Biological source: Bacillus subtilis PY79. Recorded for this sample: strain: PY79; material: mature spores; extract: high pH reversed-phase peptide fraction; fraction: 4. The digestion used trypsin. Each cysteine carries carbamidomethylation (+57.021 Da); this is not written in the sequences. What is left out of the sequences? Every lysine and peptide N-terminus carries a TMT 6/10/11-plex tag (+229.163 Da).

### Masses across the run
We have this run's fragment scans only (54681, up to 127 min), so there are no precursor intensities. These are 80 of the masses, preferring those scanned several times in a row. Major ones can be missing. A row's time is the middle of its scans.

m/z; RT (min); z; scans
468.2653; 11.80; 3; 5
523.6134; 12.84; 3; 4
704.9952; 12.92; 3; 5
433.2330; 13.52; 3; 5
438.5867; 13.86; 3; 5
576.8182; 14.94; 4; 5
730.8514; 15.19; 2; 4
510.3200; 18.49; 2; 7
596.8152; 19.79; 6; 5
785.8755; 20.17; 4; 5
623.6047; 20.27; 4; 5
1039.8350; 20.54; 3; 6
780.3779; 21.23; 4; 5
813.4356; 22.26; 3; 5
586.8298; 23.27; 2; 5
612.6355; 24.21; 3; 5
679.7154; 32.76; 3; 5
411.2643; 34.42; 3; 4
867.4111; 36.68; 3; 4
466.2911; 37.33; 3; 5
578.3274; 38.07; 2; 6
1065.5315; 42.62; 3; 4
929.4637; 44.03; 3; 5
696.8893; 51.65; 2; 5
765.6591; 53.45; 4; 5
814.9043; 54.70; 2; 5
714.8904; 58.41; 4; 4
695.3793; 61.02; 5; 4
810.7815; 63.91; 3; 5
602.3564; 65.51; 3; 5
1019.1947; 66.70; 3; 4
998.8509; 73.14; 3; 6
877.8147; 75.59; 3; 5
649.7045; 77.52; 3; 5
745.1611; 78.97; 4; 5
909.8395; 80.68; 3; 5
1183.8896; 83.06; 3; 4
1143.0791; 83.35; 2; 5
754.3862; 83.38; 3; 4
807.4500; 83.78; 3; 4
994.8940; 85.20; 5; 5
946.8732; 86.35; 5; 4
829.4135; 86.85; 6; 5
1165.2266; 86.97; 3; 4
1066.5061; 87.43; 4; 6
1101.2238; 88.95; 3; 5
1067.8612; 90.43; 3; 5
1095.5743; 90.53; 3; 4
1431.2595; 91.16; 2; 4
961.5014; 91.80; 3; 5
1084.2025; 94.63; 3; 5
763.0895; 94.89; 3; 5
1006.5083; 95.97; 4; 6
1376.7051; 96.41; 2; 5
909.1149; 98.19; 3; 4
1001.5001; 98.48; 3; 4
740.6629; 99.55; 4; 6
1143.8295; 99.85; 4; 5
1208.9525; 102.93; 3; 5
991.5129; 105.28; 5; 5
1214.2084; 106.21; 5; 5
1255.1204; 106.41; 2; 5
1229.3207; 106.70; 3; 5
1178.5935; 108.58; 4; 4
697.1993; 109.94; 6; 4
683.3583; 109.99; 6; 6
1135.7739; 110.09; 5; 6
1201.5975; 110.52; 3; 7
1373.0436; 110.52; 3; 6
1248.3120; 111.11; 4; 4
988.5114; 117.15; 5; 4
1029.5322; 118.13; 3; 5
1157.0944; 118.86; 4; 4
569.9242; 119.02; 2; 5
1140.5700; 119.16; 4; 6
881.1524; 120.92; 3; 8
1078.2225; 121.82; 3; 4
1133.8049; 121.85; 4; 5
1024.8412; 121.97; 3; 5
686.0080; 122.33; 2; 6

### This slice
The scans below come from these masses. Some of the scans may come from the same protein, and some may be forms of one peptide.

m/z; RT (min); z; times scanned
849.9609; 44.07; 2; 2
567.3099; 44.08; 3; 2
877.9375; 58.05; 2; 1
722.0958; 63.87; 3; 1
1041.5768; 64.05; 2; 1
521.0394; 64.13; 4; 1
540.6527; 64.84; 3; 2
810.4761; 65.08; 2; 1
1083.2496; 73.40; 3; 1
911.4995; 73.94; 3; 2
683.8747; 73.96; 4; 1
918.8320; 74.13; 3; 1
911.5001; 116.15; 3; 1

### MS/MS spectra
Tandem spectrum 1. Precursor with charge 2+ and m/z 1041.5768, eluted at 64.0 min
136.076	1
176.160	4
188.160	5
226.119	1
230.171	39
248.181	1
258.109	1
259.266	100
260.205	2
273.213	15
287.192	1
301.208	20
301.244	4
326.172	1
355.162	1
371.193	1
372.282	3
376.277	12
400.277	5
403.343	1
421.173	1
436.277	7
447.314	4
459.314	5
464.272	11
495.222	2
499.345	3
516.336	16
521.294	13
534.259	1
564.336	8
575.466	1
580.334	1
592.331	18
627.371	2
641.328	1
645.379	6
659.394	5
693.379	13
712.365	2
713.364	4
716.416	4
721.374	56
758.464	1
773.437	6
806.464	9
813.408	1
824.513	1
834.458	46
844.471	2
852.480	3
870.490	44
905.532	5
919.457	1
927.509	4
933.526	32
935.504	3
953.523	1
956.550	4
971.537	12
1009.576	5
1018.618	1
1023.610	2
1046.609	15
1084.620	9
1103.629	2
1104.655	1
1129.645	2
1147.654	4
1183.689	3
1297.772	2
Peptide: AYGAELVLTP(+15.99)GAEGMK picked at isotope +1
Confidence: tentative, 60%
Other contenders: AYGAELVLTPGAEGM(+15.99)K picked at isotope +1 (speculative, 35%)
Localization is not certain.
Source protein: Cysteine synthase (cysK, P37887)
Matched peaks (best match): 136.076 = immonium Y | 230.171 = cleaved tag | 258.109 = int. GAE | 273.213 = a1 | 301.208 = b1 | 371.193 = int. GAEL | 376.277 = y1 | 421.173 = int. YGAE | 436.277 = a2 | 464.272 = b2 | 521.294 = b3 | 564.336 = y3 | 592.331 = b4 | 693.379 = y4 | 721.374 = b5 | 806.464 = a6 | 834.458 = b6 | 905.532 = a7 | 933.526 = b7 | 1018.618 = a8 | 1046.609 = b8 | 1129.645 = b9-H2O | 1147.654 = b9

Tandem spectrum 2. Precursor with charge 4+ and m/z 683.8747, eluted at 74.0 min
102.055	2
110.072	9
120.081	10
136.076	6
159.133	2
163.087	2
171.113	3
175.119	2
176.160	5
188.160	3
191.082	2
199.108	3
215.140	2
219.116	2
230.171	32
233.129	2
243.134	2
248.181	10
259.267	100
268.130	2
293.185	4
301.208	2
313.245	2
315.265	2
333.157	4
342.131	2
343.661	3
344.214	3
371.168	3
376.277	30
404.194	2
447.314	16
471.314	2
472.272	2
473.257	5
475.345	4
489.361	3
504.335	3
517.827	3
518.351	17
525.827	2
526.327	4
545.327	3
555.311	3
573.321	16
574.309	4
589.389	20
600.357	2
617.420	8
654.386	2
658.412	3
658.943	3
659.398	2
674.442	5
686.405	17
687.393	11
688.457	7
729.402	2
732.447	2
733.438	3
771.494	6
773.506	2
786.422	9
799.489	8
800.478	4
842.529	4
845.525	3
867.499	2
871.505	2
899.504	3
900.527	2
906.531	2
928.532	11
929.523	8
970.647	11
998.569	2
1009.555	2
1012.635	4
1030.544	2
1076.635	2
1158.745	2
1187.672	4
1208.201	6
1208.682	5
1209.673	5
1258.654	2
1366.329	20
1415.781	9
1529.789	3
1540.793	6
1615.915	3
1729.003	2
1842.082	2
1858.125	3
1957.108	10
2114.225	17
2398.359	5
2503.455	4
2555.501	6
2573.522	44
Peptide: AGDTIIEPTSGNTGIGLAM(+15.99)VAAAK
Confidence: good, 90%
Source protein: Cysteine synthase (cysK, P37887) (or a close relative)
Matched peaks: 102.055 = immonium E | 230.171 = cleaved tag | 301.208 = b1 | 376.277 = y1 | 447.314 = y2 | 473.257 = b3 | 518.351 = y3 | 574.309 = b4 | 589.389 = y4 | 659.398 = a5 | 687.393 = b5 | 688.457 = y5 | 771.494 = y6-CH4SO | 800.478 = b6 | 842.529 = y7-CH4SO | 906.531 = y7 | 929.523 = b7 | 1012.635 = y9-CH4SO | 1076.635 = y9
Probably co-isolated: NIEEKDIDKIIDLQK/4 at m/z 683.42, with 504.335 = y2 | 617.420 = y3 | 732.447 = y4 | 1187.672 = b6 | 1415.781 = b8 | 2114.225 = b12

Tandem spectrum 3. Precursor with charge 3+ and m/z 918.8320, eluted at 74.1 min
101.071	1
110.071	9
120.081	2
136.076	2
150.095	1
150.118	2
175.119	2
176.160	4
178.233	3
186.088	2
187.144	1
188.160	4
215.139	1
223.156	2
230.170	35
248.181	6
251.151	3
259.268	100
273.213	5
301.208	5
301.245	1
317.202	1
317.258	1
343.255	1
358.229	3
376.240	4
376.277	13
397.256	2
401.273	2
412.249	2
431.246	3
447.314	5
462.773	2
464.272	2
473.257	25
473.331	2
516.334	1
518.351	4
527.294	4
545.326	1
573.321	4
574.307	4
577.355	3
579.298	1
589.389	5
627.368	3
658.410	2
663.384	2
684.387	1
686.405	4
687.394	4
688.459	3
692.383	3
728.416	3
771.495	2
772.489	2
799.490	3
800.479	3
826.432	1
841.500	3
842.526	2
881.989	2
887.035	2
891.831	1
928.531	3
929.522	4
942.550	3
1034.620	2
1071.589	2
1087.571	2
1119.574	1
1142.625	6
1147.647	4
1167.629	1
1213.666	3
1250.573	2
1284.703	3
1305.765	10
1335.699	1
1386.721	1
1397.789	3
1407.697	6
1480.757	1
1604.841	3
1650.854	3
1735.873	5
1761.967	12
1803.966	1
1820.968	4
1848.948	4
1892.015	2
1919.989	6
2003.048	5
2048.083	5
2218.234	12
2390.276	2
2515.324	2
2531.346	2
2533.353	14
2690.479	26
Relative to scan 2, the neutral mass is about 22.00 Da heavier. Recurring here: scan 2's b4, b5, b6, y1, y2, y3, y4 and y5.
Peptide: AGDTIIEPTSGNTGIGLAM(+15.99)VAAAK + a sodium ion in place of a proton (+21.982 Da) (site open)
Confidence: good, 90%
Source protein: Cysteine synthase (cysK, P37887) (or a close relative)
Matched peaks: 230.170 = cleaved tag | 273.213 = a1 | 301.208 = b1 | 358.229 = b2 | 376.277 = y1 | 447.314 = y2 | 473.257 = b3 | 518.351 = y3 | 574.307 = b4 | 589.389 = y4 | 687.394 = b5 | 688.459 = y5 | 771.495 = y6-CH4SO | 800.479 = b6 | 842.526 = y7-CH4SO | 1407.697 = b12 | 1735.873 = b16 | 1820.968 = a17 | 1848.948 = b17 | 1919.989 = b18 | 2218.234 = y21-CH4SO | 2390.276 = y23-CH4SO

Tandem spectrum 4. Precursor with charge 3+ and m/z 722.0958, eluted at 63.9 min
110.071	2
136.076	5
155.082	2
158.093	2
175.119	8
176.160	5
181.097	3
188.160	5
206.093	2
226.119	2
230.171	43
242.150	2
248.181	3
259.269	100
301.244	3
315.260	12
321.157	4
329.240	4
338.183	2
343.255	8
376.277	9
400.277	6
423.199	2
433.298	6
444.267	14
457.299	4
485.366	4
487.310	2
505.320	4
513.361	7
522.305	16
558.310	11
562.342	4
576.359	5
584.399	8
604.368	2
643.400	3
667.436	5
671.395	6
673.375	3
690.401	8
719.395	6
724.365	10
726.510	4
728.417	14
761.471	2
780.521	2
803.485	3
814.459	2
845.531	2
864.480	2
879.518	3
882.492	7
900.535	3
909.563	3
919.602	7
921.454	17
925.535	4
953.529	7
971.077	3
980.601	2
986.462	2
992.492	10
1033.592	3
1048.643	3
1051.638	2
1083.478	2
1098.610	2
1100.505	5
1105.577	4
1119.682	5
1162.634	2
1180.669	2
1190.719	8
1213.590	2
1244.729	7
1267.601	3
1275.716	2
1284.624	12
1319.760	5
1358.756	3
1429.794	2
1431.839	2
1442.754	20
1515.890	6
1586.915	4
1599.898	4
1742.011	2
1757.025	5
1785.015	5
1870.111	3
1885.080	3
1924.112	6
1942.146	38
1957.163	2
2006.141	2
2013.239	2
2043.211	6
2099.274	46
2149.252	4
Peptide: IGLAM(+15.99)IEAAEKEGK picked at isotope +1
Confidence: good, 90%
Source protein: Cysteine synthase (cysK, P37887)
Matched peaks: 230.171 = cleaved tag | 315.260 = a1 | 343.255 = b1 | 376.277 = y1 | 400.277 = b2 | 433.298 = y2 | 485.366 = a3 | 513.361 = b3 | 562.342 = y3 | 584.399 = b4 | 667.436 = b5-CH4SO | 780.521 = b6-CH4SO | 909.563 = b7-CH4SO | 919.602 = y4 | 980.601 = b8-CH4SO | 1048.643 = y5 | 1051.638 = b9-CH4SO | 1119.682 = y6 | 1190.719 = y7 | 1319.760 = y8 | 1515.890 = y10-CH4SO | 1586.915 = y11-CH4SO | 1757.025 = y13-CH4SO

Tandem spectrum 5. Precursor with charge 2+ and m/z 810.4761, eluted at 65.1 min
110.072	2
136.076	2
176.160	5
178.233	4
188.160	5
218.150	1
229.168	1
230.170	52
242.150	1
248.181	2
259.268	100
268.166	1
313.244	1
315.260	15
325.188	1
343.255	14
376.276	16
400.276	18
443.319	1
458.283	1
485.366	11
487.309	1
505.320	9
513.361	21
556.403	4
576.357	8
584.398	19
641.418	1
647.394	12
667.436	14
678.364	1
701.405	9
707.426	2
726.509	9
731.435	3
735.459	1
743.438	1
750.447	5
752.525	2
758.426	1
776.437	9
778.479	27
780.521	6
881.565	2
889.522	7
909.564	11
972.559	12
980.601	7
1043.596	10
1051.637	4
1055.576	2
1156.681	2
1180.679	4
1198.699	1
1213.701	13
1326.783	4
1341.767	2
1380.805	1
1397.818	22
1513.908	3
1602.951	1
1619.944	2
Peptide: IGLAM(+15.99)IEAAEK
Confidence: firm, 99%
Source protein: Cysteine synthase (cysK, P37887)
Matched peaks: 230.170 = cleaved tag | 242.150 = int. GLA | 315.260 = a1 | 343.255 = b1 | 376.276 = y1 | 400.276 = b2 | 485.366 = a3 | 487.309 = y2-H2O | 505.320 = y2 | 513.361 = b3 | 556.403 = a4 | 576.357 = y3 | 584.398 = b4 | 647.394 = y4 | 667.436 = b5-CH4SO | 731.435 = b5 | 758.426 = y5-H2O | 776.437 = y5 | 778.479 = p-CH4SO^2 | 780.521 = b6-CH4SO | 889.522 = y6 | 909.564 = b7-CH4SO | 972.559 = y7-CH4SO | 980.601 = b8-CH4SO | 1043.596 = y8-CH4SO | 1051.637 = b9-CH4SO | 1156.681 = y9-CH4SO | 1180.679 = b10-CH4SO | 1213.701 = y10-CH4SO | 1619.944 = p

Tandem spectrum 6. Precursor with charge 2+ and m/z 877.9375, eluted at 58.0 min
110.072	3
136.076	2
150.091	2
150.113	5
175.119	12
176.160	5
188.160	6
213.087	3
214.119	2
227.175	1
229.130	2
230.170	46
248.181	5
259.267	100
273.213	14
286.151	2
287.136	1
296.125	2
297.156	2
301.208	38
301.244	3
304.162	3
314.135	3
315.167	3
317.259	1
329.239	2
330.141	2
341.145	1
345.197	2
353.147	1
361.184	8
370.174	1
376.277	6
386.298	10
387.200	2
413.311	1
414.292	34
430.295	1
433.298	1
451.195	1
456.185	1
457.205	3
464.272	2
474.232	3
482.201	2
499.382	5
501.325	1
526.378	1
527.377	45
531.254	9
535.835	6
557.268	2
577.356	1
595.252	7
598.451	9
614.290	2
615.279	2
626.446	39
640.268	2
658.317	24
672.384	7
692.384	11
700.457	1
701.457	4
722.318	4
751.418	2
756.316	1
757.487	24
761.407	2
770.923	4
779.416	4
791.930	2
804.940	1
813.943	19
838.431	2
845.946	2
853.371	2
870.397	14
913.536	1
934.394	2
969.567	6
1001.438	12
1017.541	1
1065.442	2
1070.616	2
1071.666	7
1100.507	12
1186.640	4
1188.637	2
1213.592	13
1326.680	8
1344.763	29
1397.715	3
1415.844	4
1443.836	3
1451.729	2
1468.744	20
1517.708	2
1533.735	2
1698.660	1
Peptide: AILVMPDTM(+15.99)SM(+15.99)ER
Confidence: firm, 99%
Source protein: Cysteine synthase (cysK, P37887)
Matched peaks: 175.119 = y1 | 230.170 = cleaved tag | 273.213 = a1 | 286.151 = y2-H2O | 287.136 = y2-NH3 | 296.125 = int. PDT-H2O | 301.208 = b1 | 304.162 = y2 | 314.135 = int. PDT | 386.298 = a2 | 387.200 = y3-CH4SO | 414.292 = b2 | 451.195 = y3 | 474.232 = y4-CH4SO | 499.382 = a3 | 527.377 = b3 | 598.451 = a4 | 626.446 = b4 | 722.318 = y6-CH4SO | 757.487 = b5 | 845.946 = p-CH4SO^2 | 934.394 = y8-CH4SO | 969.567 = b7 | 1065.442 = y9-CH4SO | 1070.616 = b8 | 1451.729 = b11

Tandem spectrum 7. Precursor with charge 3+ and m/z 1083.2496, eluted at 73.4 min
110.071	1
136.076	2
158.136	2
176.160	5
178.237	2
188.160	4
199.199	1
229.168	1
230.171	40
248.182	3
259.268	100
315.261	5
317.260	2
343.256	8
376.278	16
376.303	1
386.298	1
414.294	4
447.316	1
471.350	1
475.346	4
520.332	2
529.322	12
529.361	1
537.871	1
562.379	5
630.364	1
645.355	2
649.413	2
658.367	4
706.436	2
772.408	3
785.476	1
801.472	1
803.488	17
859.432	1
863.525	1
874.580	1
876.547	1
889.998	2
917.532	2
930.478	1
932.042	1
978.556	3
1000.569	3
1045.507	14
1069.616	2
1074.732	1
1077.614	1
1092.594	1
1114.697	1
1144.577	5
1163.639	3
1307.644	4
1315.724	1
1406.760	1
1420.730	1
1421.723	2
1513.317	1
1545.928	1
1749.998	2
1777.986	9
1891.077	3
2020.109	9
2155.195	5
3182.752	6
Peptide: LADENSADVYLKLEYM(+15.99)NPGSSVK picked at isotope +1
Confidence: firm, 99%
Source protein: Cysteine synthase (cysK, P37887)
Matched peaks: 136.076 = immonium Y | 230.171 = cleaved tag | 315.261 = a1 | 343.256 = b1 | 376.278 = y1 | 386.298 = a2 | 414.294 = b2 | 475.346 = y2 | 529.322 = b3 | 562.379 = y3 | 649.413 = y4 | 658.367 = b4 | 706.436 = y5 | 772.408 = b5 | 785.476 = y6-H2O | 803.488 = y6 | 917.532 = y7 | 930.478 = b7 | 1000.569 = y8-CH4SO | 1045.507 = b8 | 1144.577 = b9 | 1163.639 = y9-CH4SO | 1307.644 = b10 | 1420.730 = b11 | 1421.723 = b11 M+1 | 1749.998 = a12 | 1777.986 = b12 | 1891.077 = b13 | 2020.109 = b14

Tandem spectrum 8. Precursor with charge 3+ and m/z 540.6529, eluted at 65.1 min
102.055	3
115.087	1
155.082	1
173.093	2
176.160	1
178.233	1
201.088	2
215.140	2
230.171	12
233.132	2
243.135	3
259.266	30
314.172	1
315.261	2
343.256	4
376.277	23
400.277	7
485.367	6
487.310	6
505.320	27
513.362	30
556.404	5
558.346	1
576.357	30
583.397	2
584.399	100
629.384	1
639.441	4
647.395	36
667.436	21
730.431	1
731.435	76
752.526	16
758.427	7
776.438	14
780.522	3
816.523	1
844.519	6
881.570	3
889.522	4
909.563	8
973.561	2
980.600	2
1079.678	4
Same neutral mass as scan 5, in a different charge state and at about the same time. Recurring here: that scan's b4, b5, y1, y2, y3, y4, y5 and y6.
Peptide: IGLAM(+15.99)IEAAEK
Confidence: firm, 99%
Source protein: Cysteine synthase (cysK, P37887)
Matched peaks: 102.055 = immonium E | 173.093 = int. EA-CO | 201.088 = int. EA | 215.140 = int. IE-CO | 230.171 = cleaved tag | 243.135 = int. IE | 314.172 = int. IEA | 315.261 = a1 | 343.256 = b1 | 376.277 = y1 | 400.277 = b2 | 485.367 = a3 | 487.310 = y2-H2O | 505.320 = y2 | 513.362 = b3 | 556.404 = a4 | 558.346 = y3-H2O | 576.357 = y3 | 584.399 = b4 | 629.384 = y4-H2O | 647.395 = y4 | 667.436 = b5-CH4SO | 731.435 = b5 | 758.427 = y5-H2O | 776.438 = y5 | 780.522 = b6-CH4SO | 816.523 = a6 | 844.519 = b6 | 889.522 = y6 | 909.563 = b7-CH4SO | 973.561 = b7 | 980.600 = b8-CH4SO

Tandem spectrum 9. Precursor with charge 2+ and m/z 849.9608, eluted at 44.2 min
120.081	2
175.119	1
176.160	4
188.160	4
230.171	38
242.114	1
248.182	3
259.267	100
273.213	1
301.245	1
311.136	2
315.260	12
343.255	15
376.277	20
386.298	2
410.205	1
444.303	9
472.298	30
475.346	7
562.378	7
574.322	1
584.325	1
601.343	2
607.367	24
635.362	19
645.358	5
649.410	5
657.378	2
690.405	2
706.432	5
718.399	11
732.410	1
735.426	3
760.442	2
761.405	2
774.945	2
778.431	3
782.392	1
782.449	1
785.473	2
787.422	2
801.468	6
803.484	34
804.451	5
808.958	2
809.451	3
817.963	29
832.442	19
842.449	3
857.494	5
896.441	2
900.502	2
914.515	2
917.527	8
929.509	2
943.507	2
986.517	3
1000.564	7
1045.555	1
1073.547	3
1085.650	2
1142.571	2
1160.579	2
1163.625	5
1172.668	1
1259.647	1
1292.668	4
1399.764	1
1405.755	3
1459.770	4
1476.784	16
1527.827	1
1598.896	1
Peptide: LEYM(+15.99)NPGSSVK
Confidence: firm, 99%
Source protein: Cysteine synthase (cysK, P37887)
Matched peaks: 230.171 = cleaved tag | 242.114 = int. PGS | 315.260 = a1 | 343.255 = b1 | 376.277 = y1 | 444.303 = a2 | 472.298 = b2 | 475.346 = y2 | 562.378 = y3 | 607.367 = a3 | 635.362 = b3 | 649.410 = y4 | 706.432 = y5 | 718.399 = b4-CH4SO | 782.392 = b4 | 785.473 = y6-H2O | 803.484 = y6 | 817.963 = p-CH4SO^2 | 832.442 = b5-CH4SO | 896.441 = b5 | 900.502 = y7-NH3 | 917.527 = y7 | 986.517 = b7-CH4SO | 1000.564 = y8-CH4SO | 1073.547 = b8-CH4SO | 1160.579 = b9-CH4SO | 1163.625 = y9-CH4SO | 1259.647 = b10-CH4SO | 1292.668 = y10-CH4SO

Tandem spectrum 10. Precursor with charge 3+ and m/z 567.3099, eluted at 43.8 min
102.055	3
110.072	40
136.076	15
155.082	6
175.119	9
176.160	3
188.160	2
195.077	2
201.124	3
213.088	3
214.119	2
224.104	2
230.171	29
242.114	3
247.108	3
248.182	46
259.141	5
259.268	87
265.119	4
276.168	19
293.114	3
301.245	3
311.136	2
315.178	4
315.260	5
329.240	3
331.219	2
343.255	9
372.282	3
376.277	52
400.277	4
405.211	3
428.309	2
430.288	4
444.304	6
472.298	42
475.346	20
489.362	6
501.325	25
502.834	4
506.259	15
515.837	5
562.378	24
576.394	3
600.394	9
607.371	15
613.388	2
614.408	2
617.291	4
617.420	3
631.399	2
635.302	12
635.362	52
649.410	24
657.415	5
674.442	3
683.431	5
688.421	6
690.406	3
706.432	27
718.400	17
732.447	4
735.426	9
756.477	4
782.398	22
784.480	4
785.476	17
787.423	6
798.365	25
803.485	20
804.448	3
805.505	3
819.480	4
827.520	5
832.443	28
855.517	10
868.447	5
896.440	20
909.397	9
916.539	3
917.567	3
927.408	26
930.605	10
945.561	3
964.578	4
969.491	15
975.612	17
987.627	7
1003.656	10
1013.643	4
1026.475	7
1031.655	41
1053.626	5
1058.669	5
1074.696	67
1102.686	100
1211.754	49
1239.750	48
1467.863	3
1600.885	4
Peptide: LEYM(+15.99)NPGSSVK picked at isotope +1
Confidence: firm, 99%
Source protein: Cysteine synthase (cysK, P37887)
Matched peaks: 102.055 = immonium E | 136.076 = immonium Y | 224.104 = int. PGS-H2O | 230.171 = cleaved tag | 242.114 = int. PGS | 315.260 = a1 | 343.255 = b1 | 376.277 = y1 | 444.304 = a2 | 472.298 = b2 | 475.346 = y2 | 562.378 = y3 | 607.371 = a3 | 631.399 = y4-H2O | 635.362 = b3 | 649.410 = y4 | 688.421 = y5-H2O | 706.432 = y5 | 718.400 = b4-CH4SO | 782.398 = b4 | 785.476 = y6-H2O | 803.485 = y6 | 832.443 = b5-CH4SO | 868.447 = a5 | 896.440 = b5

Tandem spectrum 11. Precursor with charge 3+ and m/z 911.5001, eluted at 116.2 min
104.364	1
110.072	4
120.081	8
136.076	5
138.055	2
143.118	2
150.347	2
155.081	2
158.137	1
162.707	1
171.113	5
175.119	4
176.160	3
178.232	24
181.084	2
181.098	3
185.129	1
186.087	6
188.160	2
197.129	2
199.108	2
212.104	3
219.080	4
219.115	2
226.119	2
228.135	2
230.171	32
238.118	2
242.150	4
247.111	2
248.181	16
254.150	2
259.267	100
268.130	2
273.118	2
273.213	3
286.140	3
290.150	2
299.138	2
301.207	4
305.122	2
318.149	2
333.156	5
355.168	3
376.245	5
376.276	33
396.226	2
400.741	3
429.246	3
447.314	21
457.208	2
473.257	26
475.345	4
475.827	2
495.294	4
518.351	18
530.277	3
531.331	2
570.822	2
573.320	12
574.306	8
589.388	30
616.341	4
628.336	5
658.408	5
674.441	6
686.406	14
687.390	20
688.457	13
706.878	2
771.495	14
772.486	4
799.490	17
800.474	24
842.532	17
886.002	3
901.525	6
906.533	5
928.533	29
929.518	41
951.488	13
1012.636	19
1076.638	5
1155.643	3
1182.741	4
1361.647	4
The same neutral mass as scan 2, at another charge, but 42 min later. Recurring here: scan 2's b7, y1, y2, y3, y4, y5, y7 and y9.
Peptide: AGDTIIEPTSGNTGIGLAM(+15.99)VAAAK
Confidence: firm, 99%
Source protein: Cysteine synthase (cysK, P37887) (or a close relative)
Matched peaks: 228.135 = int. GIG | 230.171 = cleaved tag | 242.150 = int. GLA | 268.130 = int. PTS-H2O | 273.118 = int. GNT | 273.213 = a1 | 286.140 = int. PTS | 301.207 = b1 | 318.149 = int. AM(+15.99)V | 376.276 = y1 | 447.314 = y2 | 457.208 = int. PTSGN | 473.257 = b3 | 518.351 = y3 | 574.306 = b4 | 589.388 = y4 | 687.390 = b5 | 688.457 = y5 | 771.495 = y6-CH4SO | 800.474 = b6 | 842.532 = y7-CH4SO | 901.525 = a7 | 906.533 = y7 | 929.518 = b7 | 1012.636 = y9-CH4SO | 1076.638 = y9 | 1182.741 = y11-CH4SO

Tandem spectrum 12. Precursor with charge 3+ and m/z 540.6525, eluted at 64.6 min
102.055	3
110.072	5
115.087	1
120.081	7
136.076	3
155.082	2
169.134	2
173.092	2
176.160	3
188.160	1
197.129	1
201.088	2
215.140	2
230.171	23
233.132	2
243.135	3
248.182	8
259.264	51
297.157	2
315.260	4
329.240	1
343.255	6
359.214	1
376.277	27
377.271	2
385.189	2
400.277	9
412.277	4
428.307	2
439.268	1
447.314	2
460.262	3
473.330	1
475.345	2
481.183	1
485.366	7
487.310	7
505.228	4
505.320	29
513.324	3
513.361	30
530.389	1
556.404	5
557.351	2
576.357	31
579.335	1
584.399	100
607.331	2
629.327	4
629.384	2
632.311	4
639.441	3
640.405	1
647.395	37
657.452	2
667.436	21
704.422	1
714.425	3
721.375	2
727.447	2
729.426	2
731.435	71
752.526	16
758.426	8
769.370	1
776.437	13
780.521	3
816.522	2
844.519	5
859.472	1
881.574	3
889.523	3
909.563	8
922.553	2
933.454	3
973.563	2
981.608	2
Same precursor as scan 8. Recurring here: scan 8's b6, b7, y1, y2, y3, y4, y5 and y6.
Peptide: IGLAM(+15.99)IEAAEK
Confidence: firm, 99%
Source protein: Cysteine synthase (cysK, P37887)
Matched peaks: 102.055 = immonium E | 173.092 = int. EA-CO | 201.088 = int. EA | 215.140 = int. IE-CO | 230.171 = cleaved tag | 243.135 = int. IE | 315.260 = a1 | 343.255 = b1 | 376.277 = y1 | 400.277 = b2 | 485.366 = a3 | 487.310 = y2-H2O | 505.320 = y2 | 513.361 = b3 | 556.404 = a4 | 576.357 = y3 | 584.399 = b4 | 629.384 = y4-H2O | 647.395 = y4 | 667.436 = b5-CH4SO | 731.435 = b5 | 758.426 = y5-H2O | 776.437 = y5 | 780.521 = b6-CH4SO | 816.522 = a6 | 844.519 = b6 | 889.523 = y6 | 909.563 = b7-CH4SO | 973.563 = b7

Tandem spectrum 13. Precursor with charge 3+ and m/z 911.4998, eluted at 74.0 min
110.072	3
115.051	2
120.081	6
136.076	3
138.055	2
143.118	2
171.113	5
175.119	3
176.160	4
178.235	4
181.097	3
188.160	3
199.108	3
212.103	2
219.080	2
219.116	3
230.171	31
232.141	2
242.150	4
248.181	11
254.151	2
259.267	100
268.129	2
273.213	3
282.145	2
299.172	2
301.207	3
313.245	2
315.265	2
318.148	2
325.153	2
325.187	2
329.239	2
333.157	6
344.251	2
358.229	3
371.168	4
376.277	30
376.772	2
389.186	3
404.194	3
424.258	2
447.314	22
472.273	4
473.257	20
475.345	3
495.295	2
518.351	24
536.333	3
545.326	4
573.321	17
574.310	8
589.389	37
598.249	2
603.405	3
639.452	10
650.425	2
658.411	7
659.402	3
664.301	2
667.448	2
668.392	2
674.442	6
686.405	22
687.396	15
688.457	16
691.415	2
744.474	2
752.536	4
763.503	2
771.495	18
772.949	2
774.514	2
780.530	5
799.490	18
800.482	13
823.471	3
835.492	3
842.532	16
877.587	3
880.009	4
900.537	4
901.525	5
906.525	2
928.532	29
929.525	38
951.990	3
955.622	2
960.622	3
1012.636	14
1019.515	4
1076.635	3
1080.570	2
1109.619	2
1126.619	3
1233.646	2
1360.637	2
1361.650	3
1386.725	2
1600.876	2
Same precursor as scan 11, but 42 min earlier. Recurring here: that scan's b7, y1, y2, y3, y4, y5, y7 and y9.
Peptide: AGDTIIEPTSGNTGIGLAM(+15.99)VAAAK
Confidence: good, 90%
Other contenders: AGNTIIEPTSGNTGIGLAM(+15.99)VAAAK picked at isotope +1 (speculative, 5%)
More than one sequence is compatible with the scan.
Source protein: Cysteine synthase (cysK, P37887) (or a close relative)
Matched peaks (best match): 230.171 = cleaved tag | 242.150 = int. GLA | 273.213 = a1 | 301.207 = b1 | 318.148 = int. AM(+15.99)V | 358.229 = b2 | 376.277 = y1 | 389.186 = int. GLAM(+15.99) | 447.314 = y2 | 473.257 = b3 | 518.351 = y3 | 574.310 = b4 | 589.389 = y4 | 687.396 = b5 | 688.457 = y5 | 771.495 = y6-CH4SO | 835.492 = y6 | 842.532 = y7-CH4SO | 901.525 = a7 | 906.525 = y7 | 929.525 = b7 | 955.622 = y8-CH4SO | 1012.636 = y9-CH4SO | 1076.635 = y9

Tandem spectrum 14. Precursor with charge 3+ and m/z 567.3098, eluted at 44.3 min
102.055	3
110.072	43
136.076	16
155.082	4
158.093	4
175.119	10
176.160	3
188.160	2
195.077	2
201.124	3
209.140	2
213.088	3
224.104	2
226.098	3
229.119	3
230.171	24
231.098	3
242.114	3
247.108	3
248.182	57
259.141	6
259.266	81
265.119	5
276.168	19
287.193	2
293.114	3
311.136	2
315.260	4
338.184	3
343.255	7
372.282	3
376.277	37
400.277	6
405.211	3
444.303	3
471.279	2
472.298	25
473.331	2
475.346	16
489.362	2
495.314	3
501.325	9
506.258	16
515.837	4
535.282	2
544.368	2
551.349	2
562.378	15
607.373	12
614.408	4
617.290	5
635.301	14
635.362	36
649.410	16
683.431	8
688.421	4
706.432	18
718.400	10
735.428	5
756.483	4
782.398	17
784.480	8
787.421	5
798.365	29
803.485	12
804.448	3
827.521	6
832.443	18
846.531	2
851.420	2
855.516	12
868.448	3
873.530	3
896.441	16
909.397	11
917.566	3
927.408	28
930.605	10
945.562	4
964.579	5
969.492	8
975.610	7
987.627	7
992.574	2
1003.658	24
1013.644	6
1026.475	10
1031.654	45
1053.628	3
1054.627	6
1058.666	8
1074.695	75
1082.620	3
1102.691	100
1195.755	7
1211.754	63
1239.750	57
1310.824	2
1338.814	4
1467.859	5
Peptide: LEYM(+15.99)NPGSSVK picked at isotope +1
Confidence: firm, 99%
Source protein: Cysteine synthase (cysK, P37887)
Matched peaks: 102.055 = immonium E | 136.076 = immonium Y | 224.104 = int. PGS-H2O | 230.171 = cleaved tag | 242.114 = int. PGS | 315.260 = a1 | 343.255 = b1 | 376.277 = y1 | 444.303 = a2 | 472.298 = b2 | 475.346 = y2 | 544.368 = y3-H2O | 562.378 = y3 | 607.373 = a3 | 635.362 = b3 | 649.410 = y4 | 688.421 = y5-H2O | 706.432 = y5 | 718.400 = b4-CH4SO | 782.398 = b4 | 803.485 = y6 | 832.443 = b5-CH4SO | 868.448 = a5 | 896.441 = b5

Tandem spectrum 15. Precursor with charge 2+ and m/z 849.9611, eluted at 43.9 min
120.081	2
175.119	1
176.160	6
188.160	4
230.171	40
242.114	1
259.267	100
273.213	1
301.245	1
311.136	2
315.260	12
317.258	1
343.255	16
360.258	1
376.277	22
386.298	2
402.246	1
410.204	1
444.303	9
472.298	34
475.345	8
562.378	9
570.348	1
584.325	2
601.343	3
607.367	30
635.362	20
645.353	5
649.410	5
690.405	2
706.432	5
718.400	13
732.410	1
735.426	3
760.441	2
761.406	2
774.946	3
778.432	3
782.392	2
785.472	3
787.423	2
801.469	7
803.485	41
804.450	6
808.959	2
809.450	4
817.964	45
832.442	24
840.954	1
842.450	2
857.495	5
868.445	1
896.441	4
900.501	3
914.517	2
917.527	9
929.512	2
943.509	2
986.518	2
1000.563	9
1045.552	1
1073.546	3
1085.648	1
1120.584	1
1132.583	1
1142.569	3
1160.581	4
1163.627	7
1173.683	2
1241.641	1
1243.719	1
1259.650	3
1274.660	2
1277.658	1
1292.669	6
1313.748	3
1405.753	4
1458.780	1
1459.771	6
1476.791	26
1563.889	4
Same precursor as scan 9 and at about the same time. Recurring here: scan 9's b5, y1, y2, y3, y4, y5, y6 and y7.
Peptide: LEYM(+15.99)NPGSSVK
Confidence: firm, 99%
Source protein: Cysteine synthase (cysK, P37887)
Matched peaks: 230.171 = cleaved tag | 242.114 = int. PGS | 315.260 = a1 | 343.255 = b1 | 376.277 = y1 | 402.246 = y6^2 | 444.303 = a2 | 472.298 = b2 | 475.345 = y2 | 562.378 = y3 | 607.367 = a3 | 635.362 = b3 | 649.410 = y4 | 706.432 = y5 | 718.400 = b4-CH4SO | 782.392 = b4 | 785.472 = y6-H2O | 803.485 = y6 | 817.964 = p-CH4SO^2 | 832.442 = b5-CH4SO | 840.954 = p-H2O^2 | 868.445 = a5 | 896.441 = b5 | 900.501 = y7-NH3 | 917.527 = y7 | 986.518 = b7-CH4SO | 1000.563 = y8-CH4SO | 1073.546 = b8-CH4SO | 1160.581 = b9-CH4SO | 1163.627 = y9-CH4SO | 1259.650 = b10-CH4SO | 1292.669 = y10-CH4SO

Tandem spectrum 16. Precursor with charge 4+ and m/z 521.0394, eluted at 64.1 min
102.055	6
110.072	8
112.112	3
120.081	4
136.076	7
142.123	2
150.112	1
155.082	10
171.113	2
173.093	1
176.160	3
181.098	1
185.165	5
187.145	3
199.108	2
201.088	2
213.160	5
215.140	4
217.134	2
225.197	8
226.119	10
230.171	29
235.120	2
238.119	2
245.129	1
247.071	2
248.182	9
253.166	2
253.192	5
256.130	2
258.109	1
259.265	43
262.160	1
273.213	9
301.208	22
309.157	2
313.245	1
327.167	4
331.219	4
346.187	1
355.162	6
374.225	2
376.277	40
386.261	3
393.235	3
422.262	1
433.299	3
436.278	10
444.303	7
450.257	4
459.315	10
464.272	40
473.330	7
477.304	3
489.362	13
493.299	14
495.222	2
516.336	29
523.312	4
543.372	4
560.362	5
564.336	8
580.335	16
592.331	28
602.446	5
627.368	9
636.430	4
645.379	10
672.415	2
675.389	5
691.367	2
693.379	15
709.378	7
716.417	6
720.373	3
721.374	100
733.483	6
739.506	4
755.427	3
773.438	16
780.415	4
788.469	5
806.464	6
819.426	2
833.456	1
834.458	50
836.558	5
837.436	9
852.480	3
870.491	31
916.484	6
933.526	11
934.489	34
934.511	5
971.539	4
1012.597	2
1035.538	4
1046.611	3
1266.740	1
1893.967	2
Peptide: AYGAELVLTPGAEGM(+15.99)K
Confidence: firm, 99%
Source protein: Cysteine synthase (cysK, P37887)
Matched peaks: 102.055 = immonium E | 136.076 = immonium Y | 155.082 = int. PG | 171.113 = int. TP-CO | 173.093 = int. AE-CO | 181.098 = int. TP-H2O | 185.165 = int. LV-CO | 187.145 = int. LT-CO | 199.108 = int. TP | 201.088 = int. AE | 213.160 = int. LV | 215.140 = int. LT | 226.119 = int. PGA | 230.171 = cleaved tag | 238.119 = int. TPG-H2O | 256.130 = int. TPG | 258.109 = int. GAE | 262.160 = y2^2 | 273.213 = a1 | 301.208 = b1 | 327.167 = int. TPGA | 346.187 = y4-H2O^2 | 355.162 = int. PGAE | 376.277 = y1 | 436.278 = a2 | 459.315 = y2-CH4SO | 464.272 = b2 | 493.299 = a3 | 516.336 = y3-CH4SO | 523.312 = y2 | 564.336 = a4 | 580.335 = y3 | 592.331 = b4 | 645.379 = y4-CH4SO | 691.367 = y4-H2O | 693.379 = a5 | 709.378 = y4 | 716.417 = y5-CH4SO | 721.374 = b5 | 773.438 = y6-CH4SO | 780.415 = y5 | 806.464 = a6 | 819.426 = y6-H2O | 834.458 = b6 | 837.436 = y6 | 870.491 = y7-CH4SO | 916.484 = y7-H2O | 933.526 = b7 | 934.489 = y7 | 971.539 = y8-CH4SO | 1035.538 = y8 | 1046.611 = b8

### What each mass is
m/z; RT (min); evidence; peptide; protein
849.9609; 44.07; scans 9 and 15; LEYM(+15.99)NPGSSVK; cysK
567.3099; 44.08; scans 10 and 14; LEYM(+15.99)NPGSSVK picked at isotope +1; cysK
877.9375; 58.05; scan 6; AILVMPDTM(+15.99)SM(+15.99)ER; cysK
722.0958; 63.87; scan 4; IGLAM(+15.99)IEAAEKEGK picked at isotope +1; cysK
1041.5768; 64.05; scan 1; AYGAELVLTP(+15.99)GAEGMK picked at isotope +1 (site uncertain); cysK
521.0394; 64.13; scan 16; AYGAELVLTPGAEGM(+15.99)K; cysK
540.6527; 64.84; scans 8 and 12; IGLAM(+15.99)IEAAEK; cysK
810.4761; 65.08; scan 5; IGLAM(+15.99)IEAAEK; cysK
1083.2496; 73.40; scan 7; LADENSADVYLKLEYM(+15.99)NPGSSVK picked at isotope +1; cysK
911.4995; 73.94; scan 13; AGDTIIEPTSGNTGIGLAM(+15.99)VAAAK; cysK (or a close relative)
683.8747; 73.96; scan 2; AGDTIIEPTSGNTGIGLAM(+15.99)VAAAK; cysK (or a close relative)
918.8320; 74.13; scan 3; AGDTIIEPTSGNTGIGLAM(+15.99)VAAAK, carrying a sodium ion in place of a proton (+21.982 Da) at an undetermined site; cysK (or a close relative)
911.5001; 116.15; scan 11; AGDTIIEPTSGNTGIGLAM(+15.99)VAAAK; cysK (or a close relative)

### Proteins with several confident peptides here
- Scans 1, 2, 3, 4, 5, 6, 7, 8, 9, 10, 11, 12, 13, 14, 15 and 16: 7 peptides of Cysteine synthase (cysK, P37887). These scans cover residues 23-45, 48-61, 64-87, 91-103 and 109-124 of its 308 residues. 1 of the peptides could also come from a close relative.